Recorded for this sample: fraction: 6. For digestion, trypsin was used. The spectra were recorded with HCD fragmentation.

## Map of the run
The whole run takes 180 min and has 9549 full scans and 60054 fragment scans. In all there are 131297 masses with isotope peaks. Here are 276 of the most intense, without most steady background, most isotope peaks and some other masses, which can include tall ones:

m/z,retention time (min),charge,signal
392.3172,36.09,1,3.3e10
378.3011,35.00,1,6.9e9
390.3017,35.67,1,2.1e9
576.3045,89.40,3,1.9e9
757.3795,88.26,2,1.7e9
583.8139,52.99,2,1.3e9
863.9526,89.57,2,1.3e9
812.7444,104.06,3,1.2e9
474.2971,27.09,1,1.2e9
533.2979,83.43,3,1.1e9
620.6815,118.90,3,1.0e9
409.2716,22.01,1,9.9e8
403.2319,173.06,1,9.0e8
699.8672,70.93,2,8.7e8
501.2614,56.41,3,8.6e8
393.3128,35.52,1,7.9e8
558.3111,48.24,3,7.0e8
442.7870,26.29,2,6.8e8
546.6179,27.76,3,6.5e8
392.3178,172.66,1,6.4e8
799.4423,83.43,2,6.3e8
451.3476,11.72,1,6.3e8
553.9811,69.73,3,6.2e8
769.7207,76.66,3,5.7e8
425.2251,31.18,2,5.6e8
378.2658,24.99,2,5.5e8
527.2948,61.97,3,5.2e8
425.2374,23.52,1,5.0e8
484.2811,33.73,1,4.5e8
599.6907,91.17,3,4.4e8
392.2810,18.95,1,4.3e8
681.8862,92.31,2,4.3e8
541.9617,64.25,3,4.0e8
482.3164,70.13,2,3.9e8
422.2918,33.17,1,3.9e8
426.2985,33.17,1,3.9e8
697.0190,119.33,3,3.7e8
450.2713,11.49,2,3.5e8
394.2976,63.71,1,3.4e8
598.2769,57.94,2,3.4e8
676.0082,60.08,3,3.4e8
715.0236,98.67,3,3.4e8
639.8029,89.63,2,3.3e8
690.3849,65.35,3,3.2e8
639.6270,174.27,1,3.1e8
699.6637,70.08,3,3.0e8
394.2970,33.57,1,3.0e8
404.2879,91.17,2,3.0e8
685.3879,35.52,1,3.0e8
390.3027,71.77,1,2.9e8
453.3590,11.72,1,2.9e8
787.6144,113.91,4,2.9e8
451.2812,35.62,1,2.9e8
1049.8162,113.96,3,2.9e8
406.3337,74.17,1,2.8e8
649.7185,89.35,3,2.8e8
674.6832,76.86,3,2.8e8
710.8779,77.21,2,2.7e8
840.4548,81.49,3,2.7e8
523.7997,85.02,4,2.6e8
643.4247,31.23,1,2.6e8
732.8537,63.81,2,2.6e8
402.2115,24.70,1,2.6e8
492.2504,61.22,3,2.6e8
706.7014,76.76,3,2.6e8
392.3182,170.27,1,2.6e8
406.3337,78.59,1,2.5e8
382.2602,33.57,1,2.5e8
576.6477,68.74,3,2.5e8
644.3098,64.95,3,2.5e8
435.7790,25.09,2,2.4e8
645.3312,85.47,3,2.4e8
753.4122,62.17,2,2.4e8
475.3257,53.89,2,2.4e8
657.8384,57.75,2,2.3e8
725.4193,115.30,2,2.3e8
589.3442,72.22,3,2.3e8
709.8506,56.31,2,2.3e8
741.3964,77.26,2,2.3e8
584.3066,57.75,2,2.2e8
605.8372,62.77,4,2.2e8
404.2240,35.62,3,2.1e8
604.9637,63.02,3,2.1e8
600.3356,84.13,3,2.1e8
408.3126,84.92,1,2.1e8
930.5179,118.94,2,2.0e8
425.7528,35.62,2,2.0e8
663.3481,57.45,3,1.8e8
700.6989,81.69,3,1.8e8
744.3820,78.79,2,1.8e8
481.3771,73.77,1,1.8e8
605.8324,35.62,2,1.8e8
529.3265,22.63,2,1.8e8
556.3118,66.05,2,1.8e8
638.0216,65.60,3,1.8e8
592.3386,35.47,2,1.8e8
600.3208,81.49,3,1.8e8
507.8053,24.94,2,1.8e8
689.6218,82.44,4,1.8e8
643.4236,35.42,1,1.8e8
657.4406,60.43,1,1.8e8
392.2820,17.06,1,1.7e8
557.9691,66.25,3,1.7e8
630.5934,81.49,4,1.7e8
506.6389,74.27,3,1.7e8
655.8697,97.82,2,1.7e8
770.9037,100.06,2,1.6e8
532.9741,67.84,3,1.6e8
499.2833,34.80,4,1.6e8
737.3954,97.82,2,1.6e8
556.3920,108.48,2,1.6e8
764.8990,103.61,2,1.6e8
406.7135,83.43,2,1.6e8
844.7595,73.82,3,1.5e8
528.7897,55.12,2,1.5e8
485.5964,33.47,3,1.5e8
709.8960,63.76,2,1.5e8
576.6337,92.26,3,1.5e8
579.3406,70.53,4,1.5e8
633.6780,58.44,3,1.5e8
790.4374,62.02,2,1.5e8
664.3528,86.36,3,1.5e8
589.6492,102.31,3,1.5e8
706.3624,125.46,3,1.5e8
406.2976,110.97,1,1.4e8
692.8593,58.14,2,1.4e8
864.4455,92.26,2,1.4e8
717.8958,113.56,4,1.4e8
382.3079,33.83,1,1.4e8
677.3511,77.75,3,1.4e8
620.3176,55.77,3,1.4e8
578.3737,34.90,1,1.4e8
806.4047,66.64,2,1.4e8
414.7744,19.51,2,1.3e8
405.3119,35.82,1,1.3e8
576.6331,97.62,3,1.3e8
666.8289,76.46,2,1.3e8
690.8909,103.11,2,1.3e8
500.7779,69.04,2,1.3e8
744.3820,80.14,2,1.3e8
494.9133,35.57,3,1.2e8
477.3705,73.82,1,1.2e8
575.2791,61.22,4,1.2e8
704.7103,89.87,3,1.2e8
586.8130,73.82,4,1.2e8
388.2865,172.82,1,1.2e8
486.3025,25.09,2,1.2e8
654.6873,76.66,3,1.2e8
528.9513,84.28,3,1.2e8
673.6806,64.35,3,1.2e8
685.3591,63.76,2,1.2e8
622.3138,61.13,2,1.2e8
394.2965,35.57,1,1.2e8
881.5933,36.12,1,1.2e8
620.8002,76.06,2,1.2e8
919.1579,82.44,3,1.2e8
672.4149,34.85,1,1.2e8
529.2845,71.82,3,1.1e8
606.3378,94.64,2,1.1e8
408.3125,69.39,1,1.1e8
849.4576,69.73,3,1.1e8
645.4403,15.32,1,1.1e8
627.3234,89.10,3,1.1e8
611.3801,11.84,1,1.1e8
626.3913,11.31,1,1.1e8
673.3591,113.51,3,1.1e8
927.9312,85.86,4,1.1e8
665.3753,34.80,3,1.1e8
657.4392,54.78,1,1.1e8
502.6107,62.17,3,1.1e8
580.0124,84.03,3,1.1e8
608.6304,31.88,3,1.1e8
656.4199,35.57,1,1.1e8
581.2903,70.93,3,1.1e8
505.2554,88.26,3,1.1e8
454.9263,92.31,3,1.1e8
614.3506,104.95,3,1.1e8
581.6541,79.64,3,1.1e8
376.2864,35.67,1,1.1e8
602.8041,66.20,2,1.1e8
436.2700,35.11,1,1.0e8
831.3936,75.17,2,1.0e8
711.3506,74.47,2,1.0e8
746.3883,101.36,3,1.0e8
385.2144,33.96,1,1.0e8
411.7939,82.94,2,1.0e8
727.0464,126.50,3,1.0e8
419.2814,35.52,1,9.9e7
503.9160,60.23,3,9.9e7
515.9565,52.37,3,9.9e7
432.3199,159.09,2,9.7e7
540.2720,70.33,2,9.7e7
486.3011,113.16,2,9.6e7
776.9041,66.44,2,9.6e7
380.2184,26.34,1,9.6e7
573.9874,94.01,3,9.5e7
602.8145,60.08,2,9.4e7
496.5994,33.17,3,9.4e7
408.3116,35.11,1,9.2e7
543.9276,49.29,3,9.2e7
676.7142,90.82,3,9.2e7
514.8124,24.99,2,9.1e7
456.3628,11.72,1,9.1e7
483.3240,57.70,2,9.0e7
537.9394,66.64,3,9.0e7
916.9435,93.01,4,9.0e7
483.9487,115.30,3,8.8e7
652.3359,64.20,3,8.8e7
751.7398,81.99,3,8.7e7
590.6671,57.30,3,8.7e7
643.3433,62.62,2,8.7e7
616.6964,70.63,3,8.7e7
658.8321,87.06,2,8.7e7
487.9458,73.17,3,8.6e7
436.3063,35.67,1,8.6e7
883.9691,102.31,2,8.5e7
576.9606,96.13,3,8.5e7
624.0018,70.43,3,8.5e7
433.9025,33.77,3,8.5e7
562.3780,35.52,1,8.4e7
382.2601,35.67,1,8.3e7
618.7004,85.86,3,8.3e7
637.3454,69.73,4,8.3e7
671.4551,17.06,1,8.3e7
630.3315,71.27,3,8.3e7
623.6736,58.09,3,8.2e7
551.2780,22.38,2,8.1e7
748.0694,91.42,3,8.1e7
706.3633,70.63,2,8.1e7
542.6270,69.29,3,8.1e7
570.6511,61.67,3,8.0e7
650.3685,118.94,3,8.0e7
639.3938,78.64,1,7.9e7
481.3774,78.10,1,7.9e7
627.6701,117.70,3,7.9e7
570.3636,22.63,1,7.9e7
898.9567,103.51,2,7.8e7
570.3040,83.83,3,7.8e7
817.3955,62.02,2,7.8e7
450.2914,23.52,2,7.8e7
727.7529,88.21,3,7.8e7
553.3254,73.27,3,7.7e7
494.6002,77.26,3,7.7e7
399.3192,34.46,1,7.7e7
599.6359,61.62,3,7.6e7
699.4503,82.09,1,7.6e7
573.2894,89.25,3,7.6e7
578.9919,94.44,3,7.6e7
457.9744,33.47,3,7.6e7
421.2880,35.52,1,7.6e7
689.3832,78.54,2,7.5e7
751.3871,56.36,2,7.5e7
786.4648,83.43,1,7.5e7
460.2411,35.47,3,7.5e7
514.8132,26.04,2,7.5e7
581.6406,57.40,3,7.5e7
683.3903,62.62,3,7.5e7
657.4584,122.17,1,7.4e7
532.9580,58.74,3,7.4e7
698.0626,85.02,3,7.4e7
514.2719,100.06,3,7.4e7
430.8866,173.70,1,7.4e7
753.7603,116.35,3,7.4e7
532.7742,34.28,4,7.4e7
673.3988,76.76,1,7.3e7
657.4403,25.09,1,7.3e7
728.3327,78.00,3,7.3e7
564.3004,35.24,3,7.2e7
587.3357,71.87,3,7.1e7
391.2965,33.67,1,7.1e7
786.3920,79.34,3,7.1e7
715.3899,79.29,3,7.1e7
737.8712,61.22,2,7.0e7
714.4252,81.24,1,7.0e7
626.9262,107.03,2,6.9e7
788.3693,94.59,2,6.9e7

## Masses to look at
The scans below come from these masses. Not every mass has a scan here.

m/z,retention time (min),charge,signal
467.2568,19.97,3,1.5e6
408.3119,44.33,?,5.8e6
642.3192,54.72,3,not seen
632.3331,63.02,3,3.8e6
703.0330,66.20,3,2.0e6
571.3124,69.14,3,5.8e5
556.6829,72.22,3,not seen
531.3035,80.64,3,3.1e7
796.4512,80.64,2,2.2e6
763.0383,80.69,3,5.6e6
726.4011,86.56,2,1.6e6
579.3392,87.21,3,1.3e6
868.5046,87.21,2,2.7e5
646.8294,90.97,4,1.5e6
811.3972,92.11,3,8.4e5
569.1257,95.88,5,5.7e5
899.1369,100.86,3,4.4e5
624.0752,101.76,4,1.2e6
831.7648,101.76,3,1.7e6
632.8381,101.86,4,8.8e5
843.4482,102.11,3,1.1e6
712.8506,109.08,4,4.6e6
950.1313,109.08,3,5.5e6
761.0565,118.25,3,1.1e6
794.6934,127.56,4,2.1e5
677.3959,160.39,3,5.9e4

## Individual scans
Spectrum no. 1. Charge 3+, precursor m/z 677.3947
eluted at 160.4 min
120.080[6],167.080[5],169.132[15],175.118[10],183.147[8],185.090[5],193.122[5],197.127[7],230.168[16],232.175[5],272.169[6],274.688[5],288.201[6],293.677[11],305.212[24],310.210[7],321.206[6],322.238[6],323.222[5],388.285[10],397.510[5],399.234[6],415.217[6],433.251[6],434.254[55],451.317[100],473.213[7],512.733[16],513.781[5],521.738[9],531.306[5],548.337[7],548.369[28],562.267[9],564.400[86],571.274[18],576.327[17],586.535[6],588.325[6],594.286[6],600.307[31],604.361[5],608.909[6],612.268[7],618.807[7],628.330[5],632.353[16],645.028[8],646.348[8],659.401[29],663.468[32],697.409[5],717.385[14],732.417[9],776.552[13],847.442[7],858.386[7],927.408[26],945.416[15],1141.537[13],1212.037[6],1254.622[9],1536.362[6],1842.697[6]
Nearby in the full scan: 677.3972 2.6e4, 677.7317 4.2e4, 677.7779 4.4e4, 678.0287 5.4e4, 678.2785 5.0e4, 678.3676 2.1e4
First choice: [+304.2071]-S[+79.9663]ASLDSPVLLVIK[+304.2071]
Posterior probability: 0.65
Competing matches: [+304.2071]-SAS[+79.9663]LDSPVLLVIK[+304.2071], 0.30
These differ only in where the modification sits.
Peaks accounted for (first sequence): tag ion = 305.21, internal PVL = 310.21, y1 = 451.32, y2 = 564.40, b3-H2O = 612.27, y3 = 663.47, y4 = 776.55, b6-H3PO4 = 847.44, b5 = 858.39, b6-H2O = 927.41, b6 = 945.42, b8 = 1141.54, b9 = 1254.62

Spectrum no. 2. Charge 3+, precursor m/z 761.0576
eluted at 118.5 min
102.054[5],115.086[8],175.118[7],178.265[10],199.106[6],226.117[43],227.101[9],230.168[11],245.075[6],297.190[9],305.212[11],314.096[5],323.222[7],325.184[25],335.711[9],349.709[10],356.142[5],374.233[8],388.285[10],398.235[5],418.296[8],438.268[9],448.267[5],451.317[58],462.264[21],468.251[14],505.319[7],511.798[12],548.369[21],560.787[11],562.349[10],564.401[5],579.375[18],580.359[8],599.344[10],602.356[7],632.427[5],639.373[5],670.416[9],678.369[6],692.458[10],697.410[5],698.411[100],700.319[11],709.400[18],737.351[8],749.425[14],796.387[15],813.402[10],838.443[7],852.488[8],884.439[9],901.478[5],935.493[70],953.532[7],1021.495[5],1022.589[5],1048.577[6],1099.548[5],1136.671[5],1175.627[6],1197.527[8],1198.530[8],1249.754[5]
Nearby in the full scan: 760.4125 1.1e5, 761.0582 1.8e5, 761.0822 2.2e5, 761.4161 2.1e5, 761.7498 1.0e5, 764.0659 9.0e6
First choice: [+304.2071]-S[+79.9663]EVLADESITC[+57.0215]LQK[+304.2071]
Posterior probability: 0.90
Peaks accounted for: immonium E = 102.05, tag ion = 305.21, y1 = 451.32, y2-NH3 = 562.35, y2 = 579.38, y3 = 692.46, b3 = 700.32, b4 = 813.40, y4 = 852.49, b5 = 884.44, y5 = 953.53, b8-H2O = 1197.53, b8-H2O isotope = 1198.53

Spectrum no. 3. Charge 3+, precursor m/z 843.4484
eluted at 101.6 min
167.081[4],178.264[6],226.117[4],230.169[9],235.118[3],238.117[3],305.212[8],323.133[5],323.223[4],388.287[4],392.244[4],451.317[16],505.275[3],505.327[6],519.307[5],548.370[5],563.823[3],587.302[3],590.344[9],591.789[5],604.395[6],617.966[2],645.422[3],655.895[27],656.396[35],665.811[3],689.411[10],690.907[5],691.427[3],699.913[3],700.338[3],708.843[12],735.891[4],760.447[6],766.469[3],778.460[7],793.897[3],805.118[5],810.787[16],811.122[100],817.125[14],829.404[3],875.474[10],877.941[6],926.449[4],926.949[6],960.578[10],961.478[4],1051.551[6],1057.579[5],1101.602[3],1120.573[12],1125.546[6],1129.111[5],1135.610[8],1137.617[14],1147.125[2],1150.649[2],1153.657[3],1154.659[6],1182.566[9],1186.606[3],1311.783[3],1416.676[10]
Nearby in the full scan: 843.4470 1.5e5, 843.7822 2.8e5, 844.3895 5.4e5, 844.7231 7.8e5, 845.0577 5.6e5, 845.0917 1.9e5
First choice: [+304.2071]-SLVSSSADS[+79.9663]PPRPPPAFK[+304.2071]
Posterior probability: 0.98
Peaks accounted for: tag ion = 305.21, b1 = 392.24, y1 = 451.32, b2 = 505.33, b3 = 604.40, y9²⁺ = 655.90, y9²⁺ isotope = 656.40, b4 = 691.43, b12-H3PO4²⁺ = 735.89, b5-H2O = 760.45, y4 = 766.47, b5 = 778.46, precursor-H3PO4³⁺ = 810.79, y6 = 960.58, b8 = 1051.55, b9-H3PO4 = 1120.57

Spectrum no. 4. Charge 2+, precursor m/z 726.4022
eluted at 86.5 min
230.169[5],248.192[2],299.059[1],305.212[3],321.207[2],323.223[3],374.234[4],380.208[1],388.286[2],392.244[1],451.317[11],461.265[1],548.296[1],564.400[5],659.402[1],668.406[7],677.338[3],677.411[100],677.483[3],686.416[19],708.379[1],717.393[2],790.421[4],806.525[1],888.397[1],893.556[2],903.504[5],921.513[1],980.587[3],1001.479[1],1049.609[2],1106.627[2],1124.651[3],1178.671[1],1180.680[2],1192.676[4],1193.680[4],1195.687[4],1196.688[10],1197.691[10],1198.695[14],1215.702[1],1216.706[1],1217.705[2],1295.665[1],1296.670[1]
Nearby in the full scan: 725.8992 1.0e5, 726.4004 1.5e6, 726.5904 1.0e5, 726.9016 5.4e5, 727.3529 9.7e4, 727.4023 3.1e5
First choice: [+304.2071]-S[+79.9663]SSELLK[+304.2071]
Posterior probability: 0.65
Competing matches: [+304.2071]-SS[+79.9663]SELLK[+304.2071], 0.30
These differ only in where the modification sits.
Peaks accounted for (first sequence): tag ion = 305.21, y1 = 451.32, b2-H3PO4 = 461.27, b3-H3PO4 = 548.30, y2 = 564.40, b4-H3PO4 = 677.34, precursor-H3PO4²⁺ = 677.41, y3 = 677.48, precursor-H2O²⁺ = 717.39, b5-H3PO4 = 790.42, y4 = 806.53, b5 = 888.40, y5 = 893.56, b6-H3PO4 = 903.50, y6 = 980.59, b6 = 1001.48

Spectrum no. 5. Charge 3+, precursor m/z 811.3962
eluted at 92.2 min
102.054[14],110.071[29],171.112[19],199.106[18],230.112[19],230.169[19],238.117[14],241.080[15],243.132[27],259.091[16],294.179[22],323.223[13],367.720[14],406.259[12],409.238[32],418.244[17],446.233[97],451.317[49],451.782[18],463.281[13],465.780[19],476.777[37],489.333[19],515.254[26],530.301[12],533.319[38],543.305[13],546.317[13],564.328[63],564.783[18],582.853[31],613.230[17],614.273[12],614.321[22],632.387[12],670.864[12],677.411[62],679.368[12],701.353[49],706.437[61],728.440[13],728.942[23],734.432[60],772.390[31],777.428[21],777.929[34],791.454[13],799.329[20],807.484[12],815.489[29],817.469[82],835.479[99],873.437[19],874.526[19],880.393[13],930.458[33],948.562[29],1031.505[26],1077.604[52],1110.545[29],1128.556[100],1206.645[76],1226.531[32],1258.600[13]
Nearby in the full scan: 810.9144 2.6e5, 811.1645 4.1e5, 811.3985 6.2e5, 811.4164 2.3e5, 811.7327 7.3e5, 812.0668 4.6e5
First choice: [+304.2071]-TGTLGTLEEPTGTASVS[+79.9663]PSSR
Posterior probability: 0.98
Peaks accounted for: immonium E = 102.05, internal LG = 171.11, internal PT = 199.11, internal GTA = 230.11, internal EE-H2O = 241.08, internal LE = 243.13, internal EE = 259.09, b1 = 406.26, y4 = 446.23, b2 = 463.28, y5-H3PO4 = 515.25, b3-H2O = 546.32, b3 = 564.33, y12-H3PO4²⁺ = 564.78, y5 = 613.23, y6-H3PO4 = 614.32, b4 = 677.41, y7-H3PO4 = 701.35, a5 = 706.44, b5 = 734.43, y8-H3PO4 = 772.39, y7 = 799.33, a6 = 807.48, b6-H2O = 817.47, b6 = 835.48, y9-H3PO4 = 873.44, y10-H3PO4 = 930.46, b7 = 948.56, y11-H3PO4 = 1031.51, b8 = 1077.60, y12-H3PO4 = 1128.56, b9 = 1206.65, y12 = 1226.53

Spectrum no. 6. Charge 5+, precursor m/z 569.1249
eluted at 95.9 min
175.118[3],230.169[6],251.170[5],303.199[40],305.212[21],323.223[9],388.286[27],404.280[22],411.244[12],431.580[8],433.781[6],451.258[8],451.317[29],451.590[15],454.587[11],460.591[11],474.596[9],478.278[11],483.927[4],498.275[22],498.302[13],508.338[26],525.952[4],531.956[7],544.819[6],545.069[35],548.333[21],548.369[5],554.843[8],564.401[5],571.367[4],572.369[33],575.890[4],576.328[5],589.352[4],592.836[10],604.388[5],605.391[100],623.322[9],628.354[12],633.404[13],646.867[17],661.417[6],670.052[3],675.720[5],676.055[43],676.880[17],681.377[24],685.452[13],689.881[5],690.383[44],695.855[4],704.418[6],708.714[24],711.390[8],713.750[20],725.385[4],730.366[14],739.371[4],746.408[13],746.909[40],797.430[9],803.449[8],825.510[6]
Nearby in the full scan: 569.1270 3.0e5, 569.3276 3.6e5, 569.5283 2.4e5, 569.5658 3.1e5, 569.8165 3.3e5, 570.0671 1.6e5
First choice: [+304.2071]-K[+304.2071]EELS[+79.9663]DSVDK[+304.2071]LPGK[+304.2071]
Posterior probability: 0.98
Peaks accounted for: y3²⁺ = 303.20, tag ion = 305.21, b2²⁺ = 433.78, y1 = 451.32, b3²⁺ = 498.30, y2 = 508.34, b4²⁺ = 554.84, y5²⁺ = 575.89, b5-H3PO4²⁺ = 589.35, y3 = 605.39, y6²⁺ = 633.40, b6-H3PO4²⁺ = 646.87, internal DK[+304.2071]L = 661.42, b7-H3PO4²⁺ = 690.38, b6²⁺ = 695.86, b10³⁺ = 708.71, b7-H2O²⁺ = 730.37, b7²⁺ = 739.37, b11³⁺ = 746.41, b9-H3PO4²⁺ = 797.43

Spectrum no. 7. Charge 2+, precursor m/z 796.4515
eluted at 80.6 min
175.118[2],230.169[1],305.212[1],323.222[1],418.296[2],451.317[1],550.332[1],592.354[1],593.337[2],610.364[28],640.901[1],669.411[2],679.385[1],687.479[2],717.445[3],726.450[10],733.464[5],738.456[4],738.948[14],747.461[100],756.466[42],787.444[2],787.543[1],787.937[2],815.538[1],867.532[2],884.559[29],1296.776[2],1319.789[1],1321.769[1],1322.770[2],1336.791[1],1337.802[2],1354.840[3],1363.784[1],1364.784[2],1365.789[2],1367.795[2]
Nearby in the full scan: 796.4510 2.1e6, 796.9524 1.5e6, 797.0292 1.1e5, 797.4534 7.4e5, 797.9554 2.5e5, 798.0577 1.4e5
First choice: [+304.2071]-LLRQS[+79.9663]PPLAGR
Posterior probability: 0.99
Peaks accounted for: y1 = 175.12, tag ion = 305.21, b1 = 418.30, y6-NH3 = 593.34, y6 = 610.36, y7-H3PO4 = 679.39, b3 = 687.48, precursor-H3PO4²⁺ = 747.46, precursor-H2O²⁺ = 787.44, a4 = 787.54, precursor-NH3²⁺ = 787.94, b4 = 815.54, b5-H3PO4 = 884.56

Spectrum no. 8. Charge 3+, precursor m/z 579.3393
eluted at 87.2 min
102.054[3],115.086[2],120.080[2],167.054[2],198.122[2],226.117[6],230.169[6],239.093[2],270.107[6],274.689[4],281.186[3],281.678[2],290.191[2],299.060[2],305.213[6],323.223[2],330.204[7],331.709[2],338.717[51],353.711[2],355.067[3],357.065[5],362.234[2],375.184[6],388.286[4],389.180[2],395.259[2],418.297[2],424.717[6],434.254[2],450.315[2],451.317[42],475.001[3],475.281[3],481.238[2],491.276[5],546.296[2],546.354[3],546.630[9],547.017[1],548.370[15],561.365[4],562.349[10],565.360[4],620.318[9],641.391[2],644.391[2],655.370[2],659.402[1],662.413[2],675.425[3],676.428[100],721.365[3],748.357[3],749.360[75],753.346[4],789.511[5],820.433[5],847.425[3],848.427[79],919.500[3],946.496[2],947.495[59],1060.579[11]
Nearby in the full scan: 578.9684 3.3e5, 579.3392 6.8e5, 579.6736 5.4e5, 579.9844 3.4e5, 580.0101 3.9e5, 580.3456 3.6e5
First choice: [+304.2071]-GEEEVVIPQK[+304.2071]
Posterior probability: 0.99
Peaks accounted for: immonium E = 102.05, internal PQ-CO = 198.12, internal PQ = 226.12, y2-NH3²⁺ = 281.68, y2²⁺ = 290.19, tag ion = 305.21, y3-NH3²⁺ = 330.20, y3²⁺ = 338.72, b1 = 362.23, y4²⁺ = 395.26, y1 = 451.32, b2 = 491.28, y2-H2O = 561.37, y2-NH3 = 562.35, b3 = 620.32, y3-NH3 = 659.40, y3 = 676.43, a4 = 721.37, b4 = 749.36, y4 = 789.51, a5 = 820.43, b5 = 848.43, a6 = 919.50, b6 = 947.50, b7 = 1060.58

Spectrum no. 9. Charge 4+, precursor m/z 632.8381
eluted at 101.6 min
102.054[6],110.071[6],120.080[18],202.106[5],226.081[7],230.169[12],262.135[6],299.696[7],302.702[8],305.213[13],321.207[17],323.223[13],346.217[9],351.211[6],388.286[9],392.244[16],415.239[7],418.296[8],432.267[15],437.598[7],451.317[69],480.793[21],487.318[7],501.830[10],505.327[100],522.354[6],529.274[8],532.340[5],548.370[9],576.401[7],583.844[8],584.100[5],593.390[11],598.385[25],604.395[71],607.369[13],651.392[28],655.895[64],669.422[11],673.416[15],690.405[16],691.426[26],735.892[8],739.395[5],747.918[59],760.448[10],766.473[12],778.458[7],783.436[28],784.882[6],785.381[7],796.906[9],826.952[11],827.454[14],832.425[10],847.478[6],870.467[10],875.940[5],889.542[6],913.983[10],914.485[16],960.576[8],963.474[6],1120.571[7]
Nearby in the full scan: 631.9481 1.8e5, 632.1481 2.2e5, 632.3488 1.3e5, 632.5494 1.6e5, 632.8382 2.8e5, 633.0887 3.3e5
Same neutral mass as scan 3, at another charge and at about the same time. Shared peaks include scan 3's b2, b3, b4, b5, y1, y4, y6 and y9²⁺.
First choice: [+304.2071]-SLVSSSADS[+79.9663]PPRPPPAFK[+304.2071]
Posterior probability: 0.99
Peaks accounted for: immonium F = 120.08, y2²⁺ = 299.70, tag ion = 305.21, internal PPR = 351.21, b1 = 392.24, y5²⁺ = 432.27, y9³⁺ = 437.60, y1 = 451.32, y6²⁺ = 480.79, b2-H2O = 487.32, b2 = 505.33, a3 = 576.40, y2 = 598.39, b3 = 604.40, y8²⁺ = 607.37, y9²⁺ = 655.90, y3 = 669.42, b4-H2O = 673.42, y10-H3PO4²⁺ = 690.41, b4 = 691.43, b12-H3PO4²⁺ = 735.89, y10²⁺ = 739.40, y11-H3PO4²⁺ = 747.92, b5-H2O = 760.45, y4 = 766.47, b5 = 778.46, y12-H3PO4²⁺ = 783.44, b12²⁺ = 784.88, b12²⁺ isotope = 785.38, y11²⁺ = 796.91, y13-H3PO4²⁺ = 826.95, y13-H3PO4²⁺ isotope = 827.45, y12²⁺ = 832.43, b6-H2O = 847.48, y14-H3PO4²⁺ = 870.47, y13²⁺ = 875.94, y15-H3PO4²⁺ = 913.98, y15-H3PO4²⁺ isotope = 914.49, y6 = 960.58, b9-H3PO4 = 1120.57

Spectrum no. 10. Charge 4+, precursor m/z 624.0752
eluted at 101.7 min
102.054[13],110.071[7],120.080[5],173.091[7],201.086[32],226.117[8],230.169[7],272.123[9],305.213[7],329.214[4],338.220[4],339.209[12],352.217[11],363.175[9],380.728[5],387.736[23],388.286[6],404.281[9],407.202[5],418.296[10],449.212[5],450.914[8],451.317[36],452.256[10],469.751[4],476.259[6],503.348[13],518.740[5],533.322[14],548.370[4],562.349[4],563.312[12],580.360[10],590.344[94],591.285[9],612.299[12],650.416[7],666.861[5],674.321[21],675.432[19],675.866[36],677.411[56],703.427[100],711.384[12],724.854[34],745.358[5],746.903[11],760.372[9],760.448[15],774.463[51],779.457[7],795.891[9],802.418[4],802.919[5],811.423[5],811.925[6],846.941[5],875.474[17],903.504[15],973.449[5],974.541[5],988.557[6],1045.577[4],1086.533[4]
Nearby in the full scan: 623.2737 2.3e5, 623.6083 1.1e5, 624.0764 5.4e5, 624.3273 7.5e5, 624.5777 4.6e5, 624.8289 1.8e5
First choice: [+304.2071]-IDGIAEAAPQHLDT[+79.9663]PEK[+304.2071]
Posterior probability: 0.99
Peaks accounted for: immonium E = 102.05, immonium H = 110.07, internal AE-CO = 173.09, internal AE = 201.09, internal PQ = 226.12, internal AEA = 272.12, tag ion = 305.21, y3²⁺ = 339.21, internal PQH = 363.18, y4-H3PO4²⁺ = 380.73, b1 = 418.30, y1 = 451.32, internal PQHL = 476.26, b2 = 533.32, a3 = 562.35, y7-H3PO4²⁺ = 563.31, y2 = 580.36, b3 = 590.34, internal PQHLD = 591.29, y7²⁺ = 612.30, a4 = 675.43, y9-H3PO4²⁺ = 675.87, y3 = 677.41, b4 = 703.43, y10-H3PO4²⁺ = 711.38, y9²⁺ = 724.85, y11-H3PO4²⁺ = 746.90, y10²⁺ = 760.37, y4-H3PO4 = 760.45, b5 = 774.46, y11²⁺ = 795.89, y12-H3PO4²⁺ = 811.42, y12-H3PO4²⁺ isotope = 811.93, y13-H3PO4²⁺ = 846.94, y5-H3PO4 = 875.47, b6 = 903.50, y5 = 973.45, b7 = 974.54, y6-H3PO4 = 988.56, b8 = 1045.58, y6 = 1086.53

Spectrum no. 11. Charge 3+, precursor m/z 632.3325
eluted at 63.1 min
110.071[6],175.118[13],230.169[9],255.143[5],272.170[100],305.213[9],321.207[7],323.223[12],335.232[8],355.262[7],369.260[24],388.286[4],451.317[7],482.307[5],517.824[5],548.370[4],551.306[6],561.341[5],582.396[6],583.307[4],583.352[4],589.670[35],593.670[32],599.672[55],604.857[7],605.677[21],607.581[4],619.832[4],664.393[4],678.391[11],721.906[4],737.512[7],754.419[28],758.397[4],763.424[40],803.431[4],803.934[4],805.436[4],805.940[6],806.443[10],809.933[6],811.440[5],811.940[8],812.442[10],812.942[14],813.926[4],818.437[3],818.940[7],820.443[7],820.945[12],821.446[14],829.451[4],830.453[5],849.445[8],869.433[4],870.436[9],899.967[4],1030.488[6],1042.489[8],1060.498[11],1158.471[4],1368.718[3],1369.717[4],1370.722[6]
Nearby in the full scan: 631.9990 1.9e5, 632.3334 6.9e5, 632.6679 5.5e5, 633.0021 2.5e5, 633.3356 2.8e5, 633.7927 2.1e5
First choice: [+304.2071]-K[+304.2071]PEASSFST[+79.9663]PR
Posterior probability: 0.98
Peaks accounted for: y1 = 175.12, y2-NH3 = 255.14, y2 = 272.17, tag ion = 305.21, b1²⁺ = 369.26, b3²⁺ = 482.31, b4²⁺ = 517.82, b5²⁺ = 561.34, precursor-H3PO4³⁺ = 599.67, b6²⁺ = 604.86, b7²⁺ = 678.39, b8²⁺ = 721.91, b1 = 737.51, b9-H3PO4²⁺ = 763.42, y10-H3PO4 = 1060.50, y10 = 1158.47

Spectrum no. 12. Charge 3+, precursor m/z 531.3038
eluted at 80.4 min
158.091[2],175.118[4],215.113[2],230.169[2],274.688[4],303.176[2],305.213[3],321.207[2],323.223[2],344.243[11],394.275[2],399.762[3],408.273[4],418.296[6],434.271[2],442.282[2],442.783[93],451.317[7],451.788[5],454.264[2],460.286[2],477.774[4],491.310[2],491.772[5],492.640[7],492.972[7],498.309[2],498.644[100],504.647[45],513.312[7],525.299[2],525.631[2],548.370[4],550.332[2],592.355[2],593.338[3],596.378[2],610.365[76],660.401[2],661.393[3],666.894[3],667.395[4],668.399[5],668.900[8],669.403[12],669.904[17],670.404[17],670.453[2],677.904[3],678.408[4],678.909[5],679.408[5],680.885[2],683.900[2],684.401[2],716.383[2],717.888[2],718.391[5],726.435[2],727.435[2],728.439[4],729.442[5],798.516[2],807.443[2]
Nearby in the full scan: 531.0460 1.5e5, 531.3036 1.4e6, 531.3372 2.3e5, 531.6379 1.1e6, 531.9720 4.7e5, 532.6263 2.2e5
Same neutral mass as scan 7, in a different charge state and at about the same time. The peaks in common include scan 7's b1, y1 and y6.
First choice: [+304.2071]-LLRQS[+79.9663]PPLAGR
Posterior probability: 0.99
Peaks accounted for: y1-NH3 = 158.09, y1 = 175.12, y2-NH3 = 215.11, y3 = 303.18, tag ion = 305.21, b3²⁺ = 344.24, b4-NH3²⁺ = 399.76, b4²⁺ = 408.27, b1 = 418.30, b5-H3PO4²⁺ = 442.78, b6-H3PO4²⁺ = 491.31, b5²⁺ = 491.77, precursor-H3PO4³⁺ = 498.64, y5 = 513.31, precursor-H2O³⁺ = 525.30, precursor-NH3³⁺ = 525.63, y6-NH3 = 593.34, b8-H3PO4²⁺ = 596.38, y6 = 610.37, b10-H3PO4²⁺ = 660.40, b3-NH3 = 670.45, b9²⁺ = 680.89, b4-NH3 = 798.52, y8-H3PO4 = 807.44

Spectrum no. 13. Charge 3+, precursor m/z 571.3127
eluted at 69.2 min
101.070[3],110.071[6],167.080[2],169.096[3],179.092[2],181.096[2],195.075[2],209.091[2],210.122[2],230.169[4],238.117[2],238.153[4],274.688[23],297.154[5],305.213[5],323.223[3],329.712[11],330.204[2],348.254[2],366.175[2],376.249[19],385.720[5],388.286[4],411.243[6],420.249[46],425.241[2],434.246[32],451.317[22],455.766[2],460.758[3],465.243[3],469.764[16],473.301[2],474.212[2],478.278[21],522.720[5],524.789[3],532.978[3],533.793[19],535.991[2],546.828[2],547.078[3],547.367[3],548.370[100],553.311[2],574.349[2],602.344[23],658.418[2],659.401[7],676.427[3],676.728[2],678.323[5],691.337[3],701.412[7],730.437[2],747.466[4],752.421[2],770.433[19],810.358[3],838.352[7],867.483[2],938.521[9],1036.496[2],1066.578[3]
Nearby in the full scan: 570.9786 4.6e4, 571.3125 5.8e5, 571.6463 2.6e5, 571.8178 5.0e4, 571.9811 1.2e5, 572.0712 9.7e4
First choice: [+304.2071]-APEVS[+79.9663]PAQPK[+304.2071]
Posterior probability: 0.99
Peaks accounted for: immonium Q = 101.07, internal PA = 169.10, y2²⁺ = 274.69, internal PAQ = 297.15, tag ion = 305.21, y3-NH3²⁺ = 330.20, a1 = 348.25, b1 = 376.25, y1 = 451.32, b2 = 473.30, y2 = 548.37, a3 = 574.35, b3 = 602.34, y3-H2O = 658.42, y3-NH3 = 659.40, y3 = 676.43, b4 = 701.41, y4-NH3 = 730.44, y4 = 747.47, b5-H3PO4 = 770.43, b6-H3PO4 = 867.48, b7-H3PO4 = 938.52, b7 = 1036.50, b8-H3PO4 = 1066.58

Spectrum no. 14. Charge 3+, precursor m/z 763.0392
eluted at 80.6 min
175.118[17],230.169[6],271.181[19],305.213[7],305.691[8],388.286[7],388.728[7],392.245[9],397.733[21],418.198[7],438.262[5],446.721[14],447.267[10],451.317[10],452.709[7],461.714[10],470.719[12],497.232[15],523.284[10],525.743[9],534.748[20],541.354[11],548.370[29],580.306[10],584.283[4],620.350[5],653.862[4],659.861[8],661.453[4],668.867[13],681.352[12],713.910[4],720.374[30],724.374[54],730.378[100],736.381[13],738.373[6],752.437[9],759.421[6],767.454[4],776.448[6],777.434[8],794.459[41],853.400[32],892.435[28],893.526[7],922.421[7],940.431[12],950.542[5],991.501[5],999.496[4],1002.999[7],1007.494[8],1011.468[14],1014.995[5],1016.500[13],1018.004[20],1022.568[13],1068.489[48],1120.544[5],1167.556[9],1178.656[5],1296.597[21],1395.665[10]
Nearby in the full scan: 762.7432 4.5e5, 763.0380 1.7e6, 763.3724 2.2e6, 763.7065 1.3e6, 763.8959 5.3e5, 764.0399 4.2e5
First choice: [+304.2071]-SMGTGDSAGVEVPSS[+79.9663]PLRR
Posterior probability: 0.65
Peaks accounted for: y1 = 175.12, y4²⁺ = 271.18, tag ion = 305.21, y5-H3PO4²⁺ = 305.69, b1 = 392.25, y7-H3PO4²⁺ = 397.73, y7²⁺ = 446.72, y8-H3PO4²⁺ = 447.27, b2 = 523.28, y4 = 541.35, b3 = 580.31, y13-H3PO4²⁺ = 668.87, b4 = 681.35, precursor-H3PO4³⁺ = 730.38, b5 = 738.37, y7-H3PO4 = 794.46, b6 = 853.40, y7 = 892.44, y8-H3PO4 = 893.53, b7-H2O = 922.42, b7 = 940.43, y8 = 991.50, b8 = 1011.47, y9-H3PO4 = 1022.57, b9 = 1068.49, y9 = 1120.54, b10 = 1167.56, y11-H3PO4 = 1178.66, b11 = 1296.60, b12 = 1395.67

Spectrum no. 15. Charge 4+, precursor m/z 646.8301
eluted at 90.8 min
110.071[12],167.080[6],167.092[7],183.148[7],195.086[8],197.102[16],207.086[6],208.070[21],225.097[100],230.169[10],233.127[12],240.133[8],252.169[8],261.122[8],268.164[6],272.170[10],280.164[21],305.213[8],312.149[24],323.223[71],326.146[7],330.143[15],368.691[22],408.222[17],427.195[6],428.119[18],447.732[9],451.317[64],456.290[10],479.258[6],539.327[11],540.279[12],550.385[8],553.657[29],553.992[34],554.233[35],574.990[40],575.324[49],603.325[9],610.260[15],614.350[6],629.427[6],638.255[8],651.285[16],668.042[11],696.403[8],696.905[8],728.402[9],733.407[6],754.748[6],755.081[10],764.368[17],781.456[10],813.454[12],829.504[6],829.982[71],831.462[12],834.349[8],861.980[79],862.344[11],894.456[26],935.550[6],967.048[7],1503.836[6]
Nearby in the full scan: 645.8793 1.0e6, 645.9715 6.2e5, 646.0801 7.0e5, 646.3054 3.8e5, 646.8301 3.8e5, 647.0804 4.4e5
First choice: unassigned

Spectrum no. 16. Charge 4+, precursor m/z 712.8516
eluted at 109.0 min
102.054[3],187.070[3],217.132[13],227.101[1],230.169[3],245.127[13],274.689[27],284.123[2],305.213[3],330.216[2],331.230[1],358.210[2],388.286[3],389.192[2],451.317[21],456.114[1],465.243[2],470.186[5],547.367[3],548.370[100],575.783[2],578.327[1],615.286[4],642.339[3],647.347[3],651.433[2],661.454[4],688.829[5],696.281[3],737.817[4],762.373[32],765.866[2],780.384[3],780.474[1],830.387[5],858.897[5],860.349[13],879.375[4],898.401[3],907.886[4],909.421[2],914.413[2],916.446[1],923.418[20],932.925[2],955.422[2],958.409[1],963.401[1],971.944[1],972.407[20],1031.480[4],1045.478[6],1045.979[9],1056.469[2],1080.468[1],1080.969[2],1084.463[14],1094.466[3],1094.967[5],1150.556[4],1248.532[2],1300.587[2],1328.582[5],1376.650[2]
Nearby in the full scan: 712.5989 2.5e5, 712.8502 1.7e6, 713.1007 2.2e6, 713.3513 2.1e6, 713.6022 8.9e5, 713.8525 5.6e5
First choice: [+304.2071]-C[+57.0215]LS[+79.9663]DPGPHPEPGEGEPFIPK[+304.2071]
Posterior probability: 0.98
Peaks accounted for: immonium E = 102.05, internal GE = 187.07, internal PF-CO = 217.13, internal PE = 227.10, internal PF = 245.13, y2²⁺ = 274.69, internal EPG = 284.12, tag ion = 305.21, y3²⁺ = 331.23, internal PFI = 358.21, internal PGPH = 389.19, y1 = 451.32, b1 = 465.24, internal PGEGE = 470.19, y2 = 548.37, b8-H3PO4²⁺ = 575.78, b2 = 578.33, internal PGPHPE = 615.29, b3-H3PO4 = 647.35, y3 = 661.45, b10-H3PO4²⁺ = 688.83, b10²⁺ = 737.82, b4-H3PO4 = 762.37, b12-H3PO4²⁺ = 765.87, b13-H3PO4²⁺ = 830.39, b14-H3PO4²⁺ = 858.90, b4 = 860.35, b13²⁺ = 879.38, b14²⁺ = 907.89, b6-H3PO4 = 916.45, b15-H3PO4²⁺ = 923.42, b15-H2O²⁺ = 963.40, b16-H3PO4²⁺ = 971.94, b15²⁺ = 972.41, b17-H3PO4²⁺ = 1045.48, b17-H3PO4²⁺ isotope = 1045.98, b17²⁺ = 1094.47, b17²⁺ isotope = 1094.97, b8-H3PO4 = 1150.56, b8 = 1248.53, b10-H3PO4 = 1376.65

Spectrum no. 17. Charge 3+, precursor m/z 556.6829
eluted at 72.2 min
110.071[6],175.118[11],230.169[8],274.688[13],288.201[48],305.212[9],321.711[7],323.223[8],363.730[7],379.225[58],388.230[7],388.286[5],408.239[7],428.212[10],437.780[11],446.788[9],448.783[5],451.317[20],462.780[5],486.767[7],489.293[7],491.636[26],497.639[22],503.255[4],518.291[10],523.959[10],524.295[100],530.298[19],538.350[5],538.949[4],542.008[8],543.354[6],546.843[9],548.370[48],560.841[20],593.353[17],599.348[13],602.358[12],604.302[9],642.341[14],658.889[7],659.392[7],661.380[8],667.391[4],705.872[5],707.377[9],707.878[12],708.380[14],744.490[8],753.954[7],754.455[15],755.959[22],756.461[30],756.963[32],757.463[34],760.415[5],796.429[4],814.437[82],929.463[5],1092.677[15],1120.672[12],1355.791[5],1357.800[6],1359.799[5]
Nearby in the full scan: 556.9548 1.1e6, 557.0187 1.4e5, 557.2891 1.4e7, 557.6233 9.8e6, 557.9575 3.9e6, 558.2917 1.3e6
First choice: [+304.2071]-RVPS[-18.0106]PTPVPK[+304.2071]
Posterior probability: 0.30
Peaks accounted for: y2²⁺ = 274.69, tag ion = 305.21, b4²⁺ = 363.73, y1 = 451.32, b6²⁺ = 462.78, b2-NH3 = 543.35, y2 = 548.37, b8²⁺ = 560.84, y4 = 744.49, a8 = 1092.68, b8 = 1120.67

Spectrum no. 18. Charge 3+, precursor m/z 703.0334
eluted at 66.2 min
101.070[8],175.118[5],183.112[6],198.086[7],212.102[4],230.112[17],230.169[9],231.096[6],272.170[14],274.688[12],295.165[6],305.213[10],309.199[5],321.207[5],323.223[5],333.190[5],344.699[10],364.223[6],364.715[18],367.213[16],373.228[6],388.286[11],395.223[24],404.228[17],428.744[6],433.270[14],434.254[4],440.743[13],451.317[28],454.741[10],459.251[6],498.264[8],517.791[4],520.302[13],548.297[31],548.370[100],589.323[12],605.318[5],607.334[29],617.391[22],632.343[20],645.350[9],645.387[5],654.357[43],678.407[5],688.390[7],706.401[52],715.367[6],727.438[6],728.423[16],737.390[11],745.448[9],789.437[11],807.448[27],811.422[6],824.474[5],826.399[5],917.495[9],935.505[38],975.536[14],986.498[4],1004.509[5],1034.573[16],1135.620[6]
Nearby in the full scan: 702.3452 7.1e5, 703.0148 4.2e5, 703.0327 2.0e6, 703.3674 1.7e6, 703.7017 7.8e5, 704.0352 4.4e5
First choice: [+304.2071]-QSSVTQVTEQS[+79.9663]PK[+304.2071]
Posterior probability: 0.99
Peaks accounted for: immonium Q = 101.07, internal TQ-H2O = 212.10, internal TQ = 230.11, internal TE = 231.10, y2²⁺ = 274.69, tag ion = 305.21, y3-H3PO4²⁺ = 309.20, y4-H3PO4²⁺ = 373.23, b1 = 433.27, y1 = 451.32, b2 = 520.30, y2 = 548.37, b3-H2O = 589.32, b3 = 607.33, y3-H3PO4 = 617.39, a4 = 678.41, b4-H2O = 688.39, b4 = 706.40, y3 = 715.37, y4-H3PO4 = 745.45, b5-H2O = 789.44, b5 = 807.45, y4-NH3 = 826.40, b6-H2O = 917.50, b6 = 935.51, y6-H3PO4 = 975.54, b7 = 1034.57, b8 = 1135.62

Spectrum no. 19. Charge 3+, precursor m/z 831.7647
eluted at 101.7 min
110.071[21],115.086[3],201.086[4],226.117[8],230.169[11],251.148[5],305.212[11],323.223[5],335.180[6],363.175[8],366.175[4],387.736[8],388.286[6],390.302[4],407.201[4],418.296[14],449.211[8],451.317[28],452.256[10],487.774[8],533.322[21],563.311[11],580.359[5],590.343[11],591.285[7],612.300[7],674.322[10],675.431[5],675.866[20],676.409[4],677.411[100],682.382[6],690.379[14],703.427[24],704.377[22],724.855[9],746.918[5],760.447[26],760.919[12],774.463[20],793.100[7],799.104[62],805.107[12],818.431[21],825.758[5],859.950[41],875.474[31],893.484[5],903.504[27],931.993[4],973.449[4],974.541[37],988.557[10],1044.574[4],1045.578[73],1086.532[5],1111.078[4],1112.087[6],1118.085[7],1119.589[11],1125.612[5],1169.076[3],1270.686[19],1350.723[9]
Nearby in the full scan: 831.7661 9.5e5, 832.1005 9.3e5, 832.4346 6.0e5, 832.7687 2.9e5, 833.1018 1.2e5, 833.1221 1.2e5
Same neutral mass as scan 10, at another charge and at about the same time. The peaks in common include scan 10's b8, y1, y2, y3, y5, y6, y7²⁺ and y9²⁺.
First choice: [+304.2071]-IDGIAEAAPQHLDT[+79.9663]PEK[+304.2071]
Posterior probability: 0.99
Peaks accounted for: immonium H = 110.07, internal AE = 201.09, internal PQ = 226.12, internal HL = 251.15, tag ion = 305.21, internal PQH = 363.18, internal HLD = 366.18, a1 = 390.30, b1 = 418.30, y1 = 451.32, b2 = 533.32, y7-H3PO4²⁺ = 563.31, y2 = 580.36, b3 = 590.34, internal PQHLD = 591.29, y7²⁺ = 612.30, a4 = 675.43, y9-H3PO4²⁺ = 675.87, y3 = 677.41, b4 = 703.43, b11²⁺ = 704.38, y9²⁺ = 724.86, y4-H3PO4 = 760.45, b12²⁺ = 760.92, b5 = 774.46, precursor-H3PO4³⁺ = 799.10, b13²⁺ = 818.43, precursor-H2O³⁺ = 825.76, b14-H3PO4²⁺ = 859.95, y5-H3PO4 = 875.47, b6 = 903.50, y15-H3PO4²⁺ = 931.99, y5 = 973.45, b7 = 974.54, y6-H3PO4 = 988.56, b8 = 1045.58, y6 = 1086.53, y7-H3PO4 = 1125.61, b10 = 1270.69, y9-H3PO4 = 1350.72

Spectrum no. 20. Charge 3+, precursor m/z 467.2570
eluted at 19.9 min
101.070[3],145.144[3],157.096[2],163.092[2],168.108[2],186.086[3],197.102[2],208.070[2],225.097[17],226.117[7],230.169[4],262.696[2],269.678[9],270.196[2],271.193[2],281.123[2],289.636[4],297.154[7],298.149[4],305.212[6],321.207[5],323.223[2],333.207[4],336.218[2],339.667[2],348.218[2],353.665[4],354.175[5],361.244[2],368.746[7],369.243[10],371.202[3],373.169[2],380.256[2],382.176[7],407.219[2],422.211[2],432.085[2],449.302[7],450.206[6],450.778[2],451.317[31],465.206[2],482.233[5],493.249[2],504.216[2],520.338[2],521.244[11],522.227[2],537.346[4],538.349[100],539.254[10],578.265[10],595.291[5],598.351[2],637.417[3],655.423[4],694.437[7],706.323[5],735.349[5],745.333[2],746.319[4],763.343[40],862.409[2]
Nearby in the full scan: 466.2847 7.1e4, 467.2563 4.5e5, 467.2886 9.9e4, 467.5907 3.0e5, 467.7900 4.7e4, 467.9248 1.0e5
First choice: [+304.2071]-ASY[+79.9663]GVSK[+304.2071]
Posterior probability: 0.80
Peaks accounted for: internal GV = 157.10, y2²⁺ = 269.68, tag ion = 305.21, y1 = 451.32, y2-H2O = 520.34, y2 = 538.35, y3 = 637.42, y4 = 694.44

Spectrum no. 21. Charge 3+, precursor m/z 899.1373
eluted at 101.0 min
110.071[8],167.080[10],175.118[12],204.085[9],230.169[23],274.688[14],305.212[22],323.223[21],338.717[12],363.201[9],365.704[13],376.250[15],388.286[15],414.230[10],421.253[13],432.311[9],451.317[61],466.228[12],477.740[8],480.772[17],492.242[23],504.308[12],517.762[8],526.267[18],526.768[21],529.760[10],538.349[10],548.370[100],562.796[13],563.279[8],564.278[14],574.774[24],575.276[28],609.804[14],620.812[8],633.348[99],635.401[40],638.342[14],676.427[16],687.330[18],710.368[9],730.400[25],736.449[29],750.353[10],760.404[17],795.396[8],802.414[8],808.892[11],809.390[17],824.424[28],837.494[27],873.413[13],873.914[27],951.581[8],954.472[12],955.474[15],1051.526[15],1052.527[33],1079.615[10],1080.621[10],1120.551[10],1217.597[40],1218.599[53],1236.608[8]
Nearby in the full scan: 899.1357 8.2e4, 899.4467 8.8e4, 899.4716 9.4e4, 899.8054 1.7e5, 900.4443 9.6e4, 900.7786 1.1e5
First choice: [+304.2071]-TRTS[+79.9663]IDSIDSGVELTTSPK[+304.2071]
Posterior probability: 0.45
Competing matches: [+304.2071]-T[+79.9663]RTSIDSIDSGVELTTSPK[+304.2071], 0.25; [+304.2071]-TRT[+79.9663]SIDSIDSGVELTTSPK[+304.2071], 0.20
These differ only in where the modification sits.
Peaks accounted for (first sequence): y2²⁺ = 274.69, tag ion = 305.21, y1 = 451.32, b6-H3PO4²⁺ = 480.77, b6²⁺ = 529.76, y2 = 548.37, b8-H2O²⁺ = 620.81, y3 = 635.40, b9-H3PO4²⁺ = 638.34, b9²⁺ = 687.33, b11-H3PO4²⁺ = 710.37, y4 = 736.45, b11-H2O²⁺ = 750.35, b12²⁺ = 808.89, b12²⁺ isotope = 809.39, b13-H3PO4²⁺ = 824.42, y5 = 837.49, b13²⁺ = 873.41, b13²⁺ isotope = 873.91, y7 = 1079.62, y7 isotope = 1080.62

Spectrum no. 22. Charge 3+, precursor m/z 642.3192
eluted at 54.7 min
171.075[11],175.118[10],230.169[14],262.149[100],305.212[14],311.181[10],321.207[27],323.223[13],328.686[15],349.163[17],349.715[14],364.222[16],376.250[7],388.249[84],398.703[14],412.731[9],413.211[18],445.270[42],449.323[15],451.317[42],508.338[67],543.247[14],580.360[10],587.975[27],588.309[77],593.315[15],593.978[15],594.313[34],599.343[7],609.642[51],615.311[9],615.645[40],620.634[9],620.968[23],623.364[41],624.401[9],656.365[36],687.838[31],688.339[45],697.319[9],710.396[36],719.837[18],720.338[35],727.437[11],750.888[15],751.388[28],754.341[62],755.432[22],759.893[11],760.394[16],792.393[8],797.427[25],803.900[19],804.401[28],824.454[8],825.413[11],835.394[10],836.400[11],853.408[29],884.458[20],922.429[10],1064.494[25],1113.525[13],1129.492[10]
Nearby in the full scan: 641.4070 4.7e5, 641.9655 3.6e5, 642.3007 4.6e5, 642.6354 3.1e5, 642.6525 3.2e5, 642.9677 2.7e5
First choice: [+304.2071]-AS[+79.9663]PGGVSTSSSDGK[+304.2071]
Posterior probability: 0.99
Peaks accounted for: tag ion = 305.21, b1 = 376.25, b2-H3PO4 = 445.27, y1 = 451.32, y2 = 508.34, b2 = 543.25, b4-H3PO4 = 599.34, y3 = 623.36, b5-H3PO4 = 656.37, b4 = 697.32, y4 = 710.40, b5 = 754.34, b6-H3PO4 = 755.43, y5 = 797.43, a6 = 825.41, b6-H2O = 835.39, b6 = 853.41, y6 = 884.46, b7-H2O = 922.43

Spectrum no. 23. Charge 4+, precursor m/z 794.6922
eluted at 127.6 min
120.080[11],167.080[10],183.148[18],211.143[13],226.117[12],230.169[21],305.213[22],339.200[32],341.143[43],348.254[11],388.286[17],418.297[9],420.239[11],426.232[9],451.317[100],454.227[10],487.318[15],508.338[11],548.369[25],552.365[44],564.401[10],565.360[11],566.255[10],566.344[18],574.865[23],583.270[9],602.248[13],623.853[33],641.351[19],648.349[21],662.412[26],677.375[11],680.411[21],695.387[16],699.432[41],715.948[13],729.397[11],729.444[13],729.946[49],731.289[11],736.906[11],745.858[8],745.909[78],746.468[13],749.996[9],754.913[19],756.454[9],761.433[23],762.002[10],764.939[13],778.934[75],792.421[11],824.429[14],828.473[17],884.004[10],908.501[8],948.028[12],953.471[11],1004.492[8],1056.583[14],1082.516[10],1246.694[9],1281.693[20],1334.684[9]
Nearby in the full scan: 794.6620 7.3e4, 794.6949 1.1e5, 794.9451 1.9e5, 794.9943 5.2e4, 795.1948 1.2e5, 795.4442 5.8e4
First choice: [+304.2071]-VK[+304.2071]TS[+79.9663]AAPGGVPLQPQDLEFTK[+304.2071]
Posterior probability: 0.75
Competing matches: [+304.2071]-VK[+304.2071]T[+79.9663]SAAPGGVPLQPQDLEFTK[+304.2071], 0.20
These differ only in where the modification sits.
Peaks accounted for (first sequence): immonium F = 120.08, internal PL-CO = 183.15, internal PL = 211.14, internal QP = 226.12, tag ion = 305.21, internal PLQ = 339.20, internal PQD = 341.14, y1 = 451.32, internal PQDL = 454.23, y2 = 552.37, b6-H3PO4²⁺ = 574.87, internal PQDLE = 583.27, b6²⁺ = 623.85, y8²⁺ = 641.35, b9-H3PO4²⁺ = 680.41, y3 = 699.43, b9²⁺ = 729.40, b10-H3PO4²⁺ = 729.95, b10²⁺ = 778.93, y4 = 828.47, b12²⁺ = 884.00, b13²⁺ = 948.03, y6 = 1056.58, b6 = 1246.69, y8 = 1281.69

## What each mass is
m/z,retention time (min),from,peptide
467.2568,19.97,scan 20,[+304.2071]-ASY[+79.9663]GVSK[+304.2071] (uncertain)
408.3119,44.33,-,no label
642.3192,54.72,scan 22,[+304.2071]-AS[+79.9663]PGGVSTSSSDGK[+304.2071]
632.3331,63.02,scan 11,[+304.2071]-K[+304.2071]PEASSFST[+79.9663]PR
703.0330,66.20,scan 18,[+304.2071]-QSSVTQVTEQS[+79.9663]PK[+304.2071]
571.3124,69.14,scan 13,[+304.2071]-APEVS[+79.9663]PAQPK[+304.2071]
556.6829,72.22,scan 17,[+304.2071]-RVPS[-18.0106]PTPVPK[+304.2071] (only a guess)
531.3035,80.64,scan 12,[+304.2071]-LLRQS[+79.9663]PPLAGR
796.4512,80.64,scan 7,[+304.2071]-LLRQS[+79.9663]PPLAGR
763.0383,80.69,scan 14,[+304.2071]-SMGTGDSAGVEVPSS[+79.9663]PLRR (uncertain)
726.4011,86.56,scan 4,[+304.2071]-S[+79.9663]SSELLK[+304.2071] (site uncertain)
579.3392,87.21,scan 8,[+304.2071]-GEEEVVIPQK[+304.2071]
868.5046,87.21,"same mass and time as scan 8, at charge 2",[+304.2071]-GEEEVVIPQK[+304.2071]
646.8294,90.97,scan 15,no label
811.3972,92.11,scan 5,[+304.2071]-TGTLGTLEEPTGTASVS[+79.9663]PSSR
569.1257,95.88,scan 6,[+304.2071]-K[+304.2071]EELS[+79.9663]DSVDK[+304.2071]LPGK[+304.2071]
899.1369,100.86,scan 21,[+304.2071]-TRTS[+79.9663]IDSIDSGVELTTSPK[+304.2071] (site uncertain)
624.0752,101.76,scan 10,[+304.2071]-IDGIAEAAPQHLDT[+79.9663]PEK[+304.2071]
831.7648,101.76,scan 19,[+304.2071]-IDGIAEAAPQHLDT[+79.9663]PEK[+304.2071]
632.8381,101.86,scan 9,[+304.2071]-SLVSSSADS[+79.9663]PPRPPPAFK[+304.2071]
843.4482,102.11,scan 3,[+304.2071]-SLVSSSADS[+79.9663]PPRPPPAFK[+304.2071]
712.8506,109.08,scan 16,[+304.2071]-C[+57.0215]LS[+79.9663]DPGPHPEPGEGEPFIPK[+304.2071]
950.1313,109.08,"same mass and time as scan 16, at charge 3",[+304.2071]-C[+57.0215]LS[+79.9663]DPGPHPEPGEGEPFIPK[+304.2071]
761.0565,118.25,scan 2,[+304.2071]-S[+79.9663]EVLADESITC[+57.0215]LQK[+304.2071]
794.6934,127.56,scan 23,[+304.2071]-VK[+304.2071]TS[+79.9663]AAPGGVPLQPQDLEFTK[+304.2071] (site uncertain)
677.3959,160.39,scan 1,[+304.2071]-S[+79.9663]ASLDSPVLLVIK[+304.2071] (site uncertain)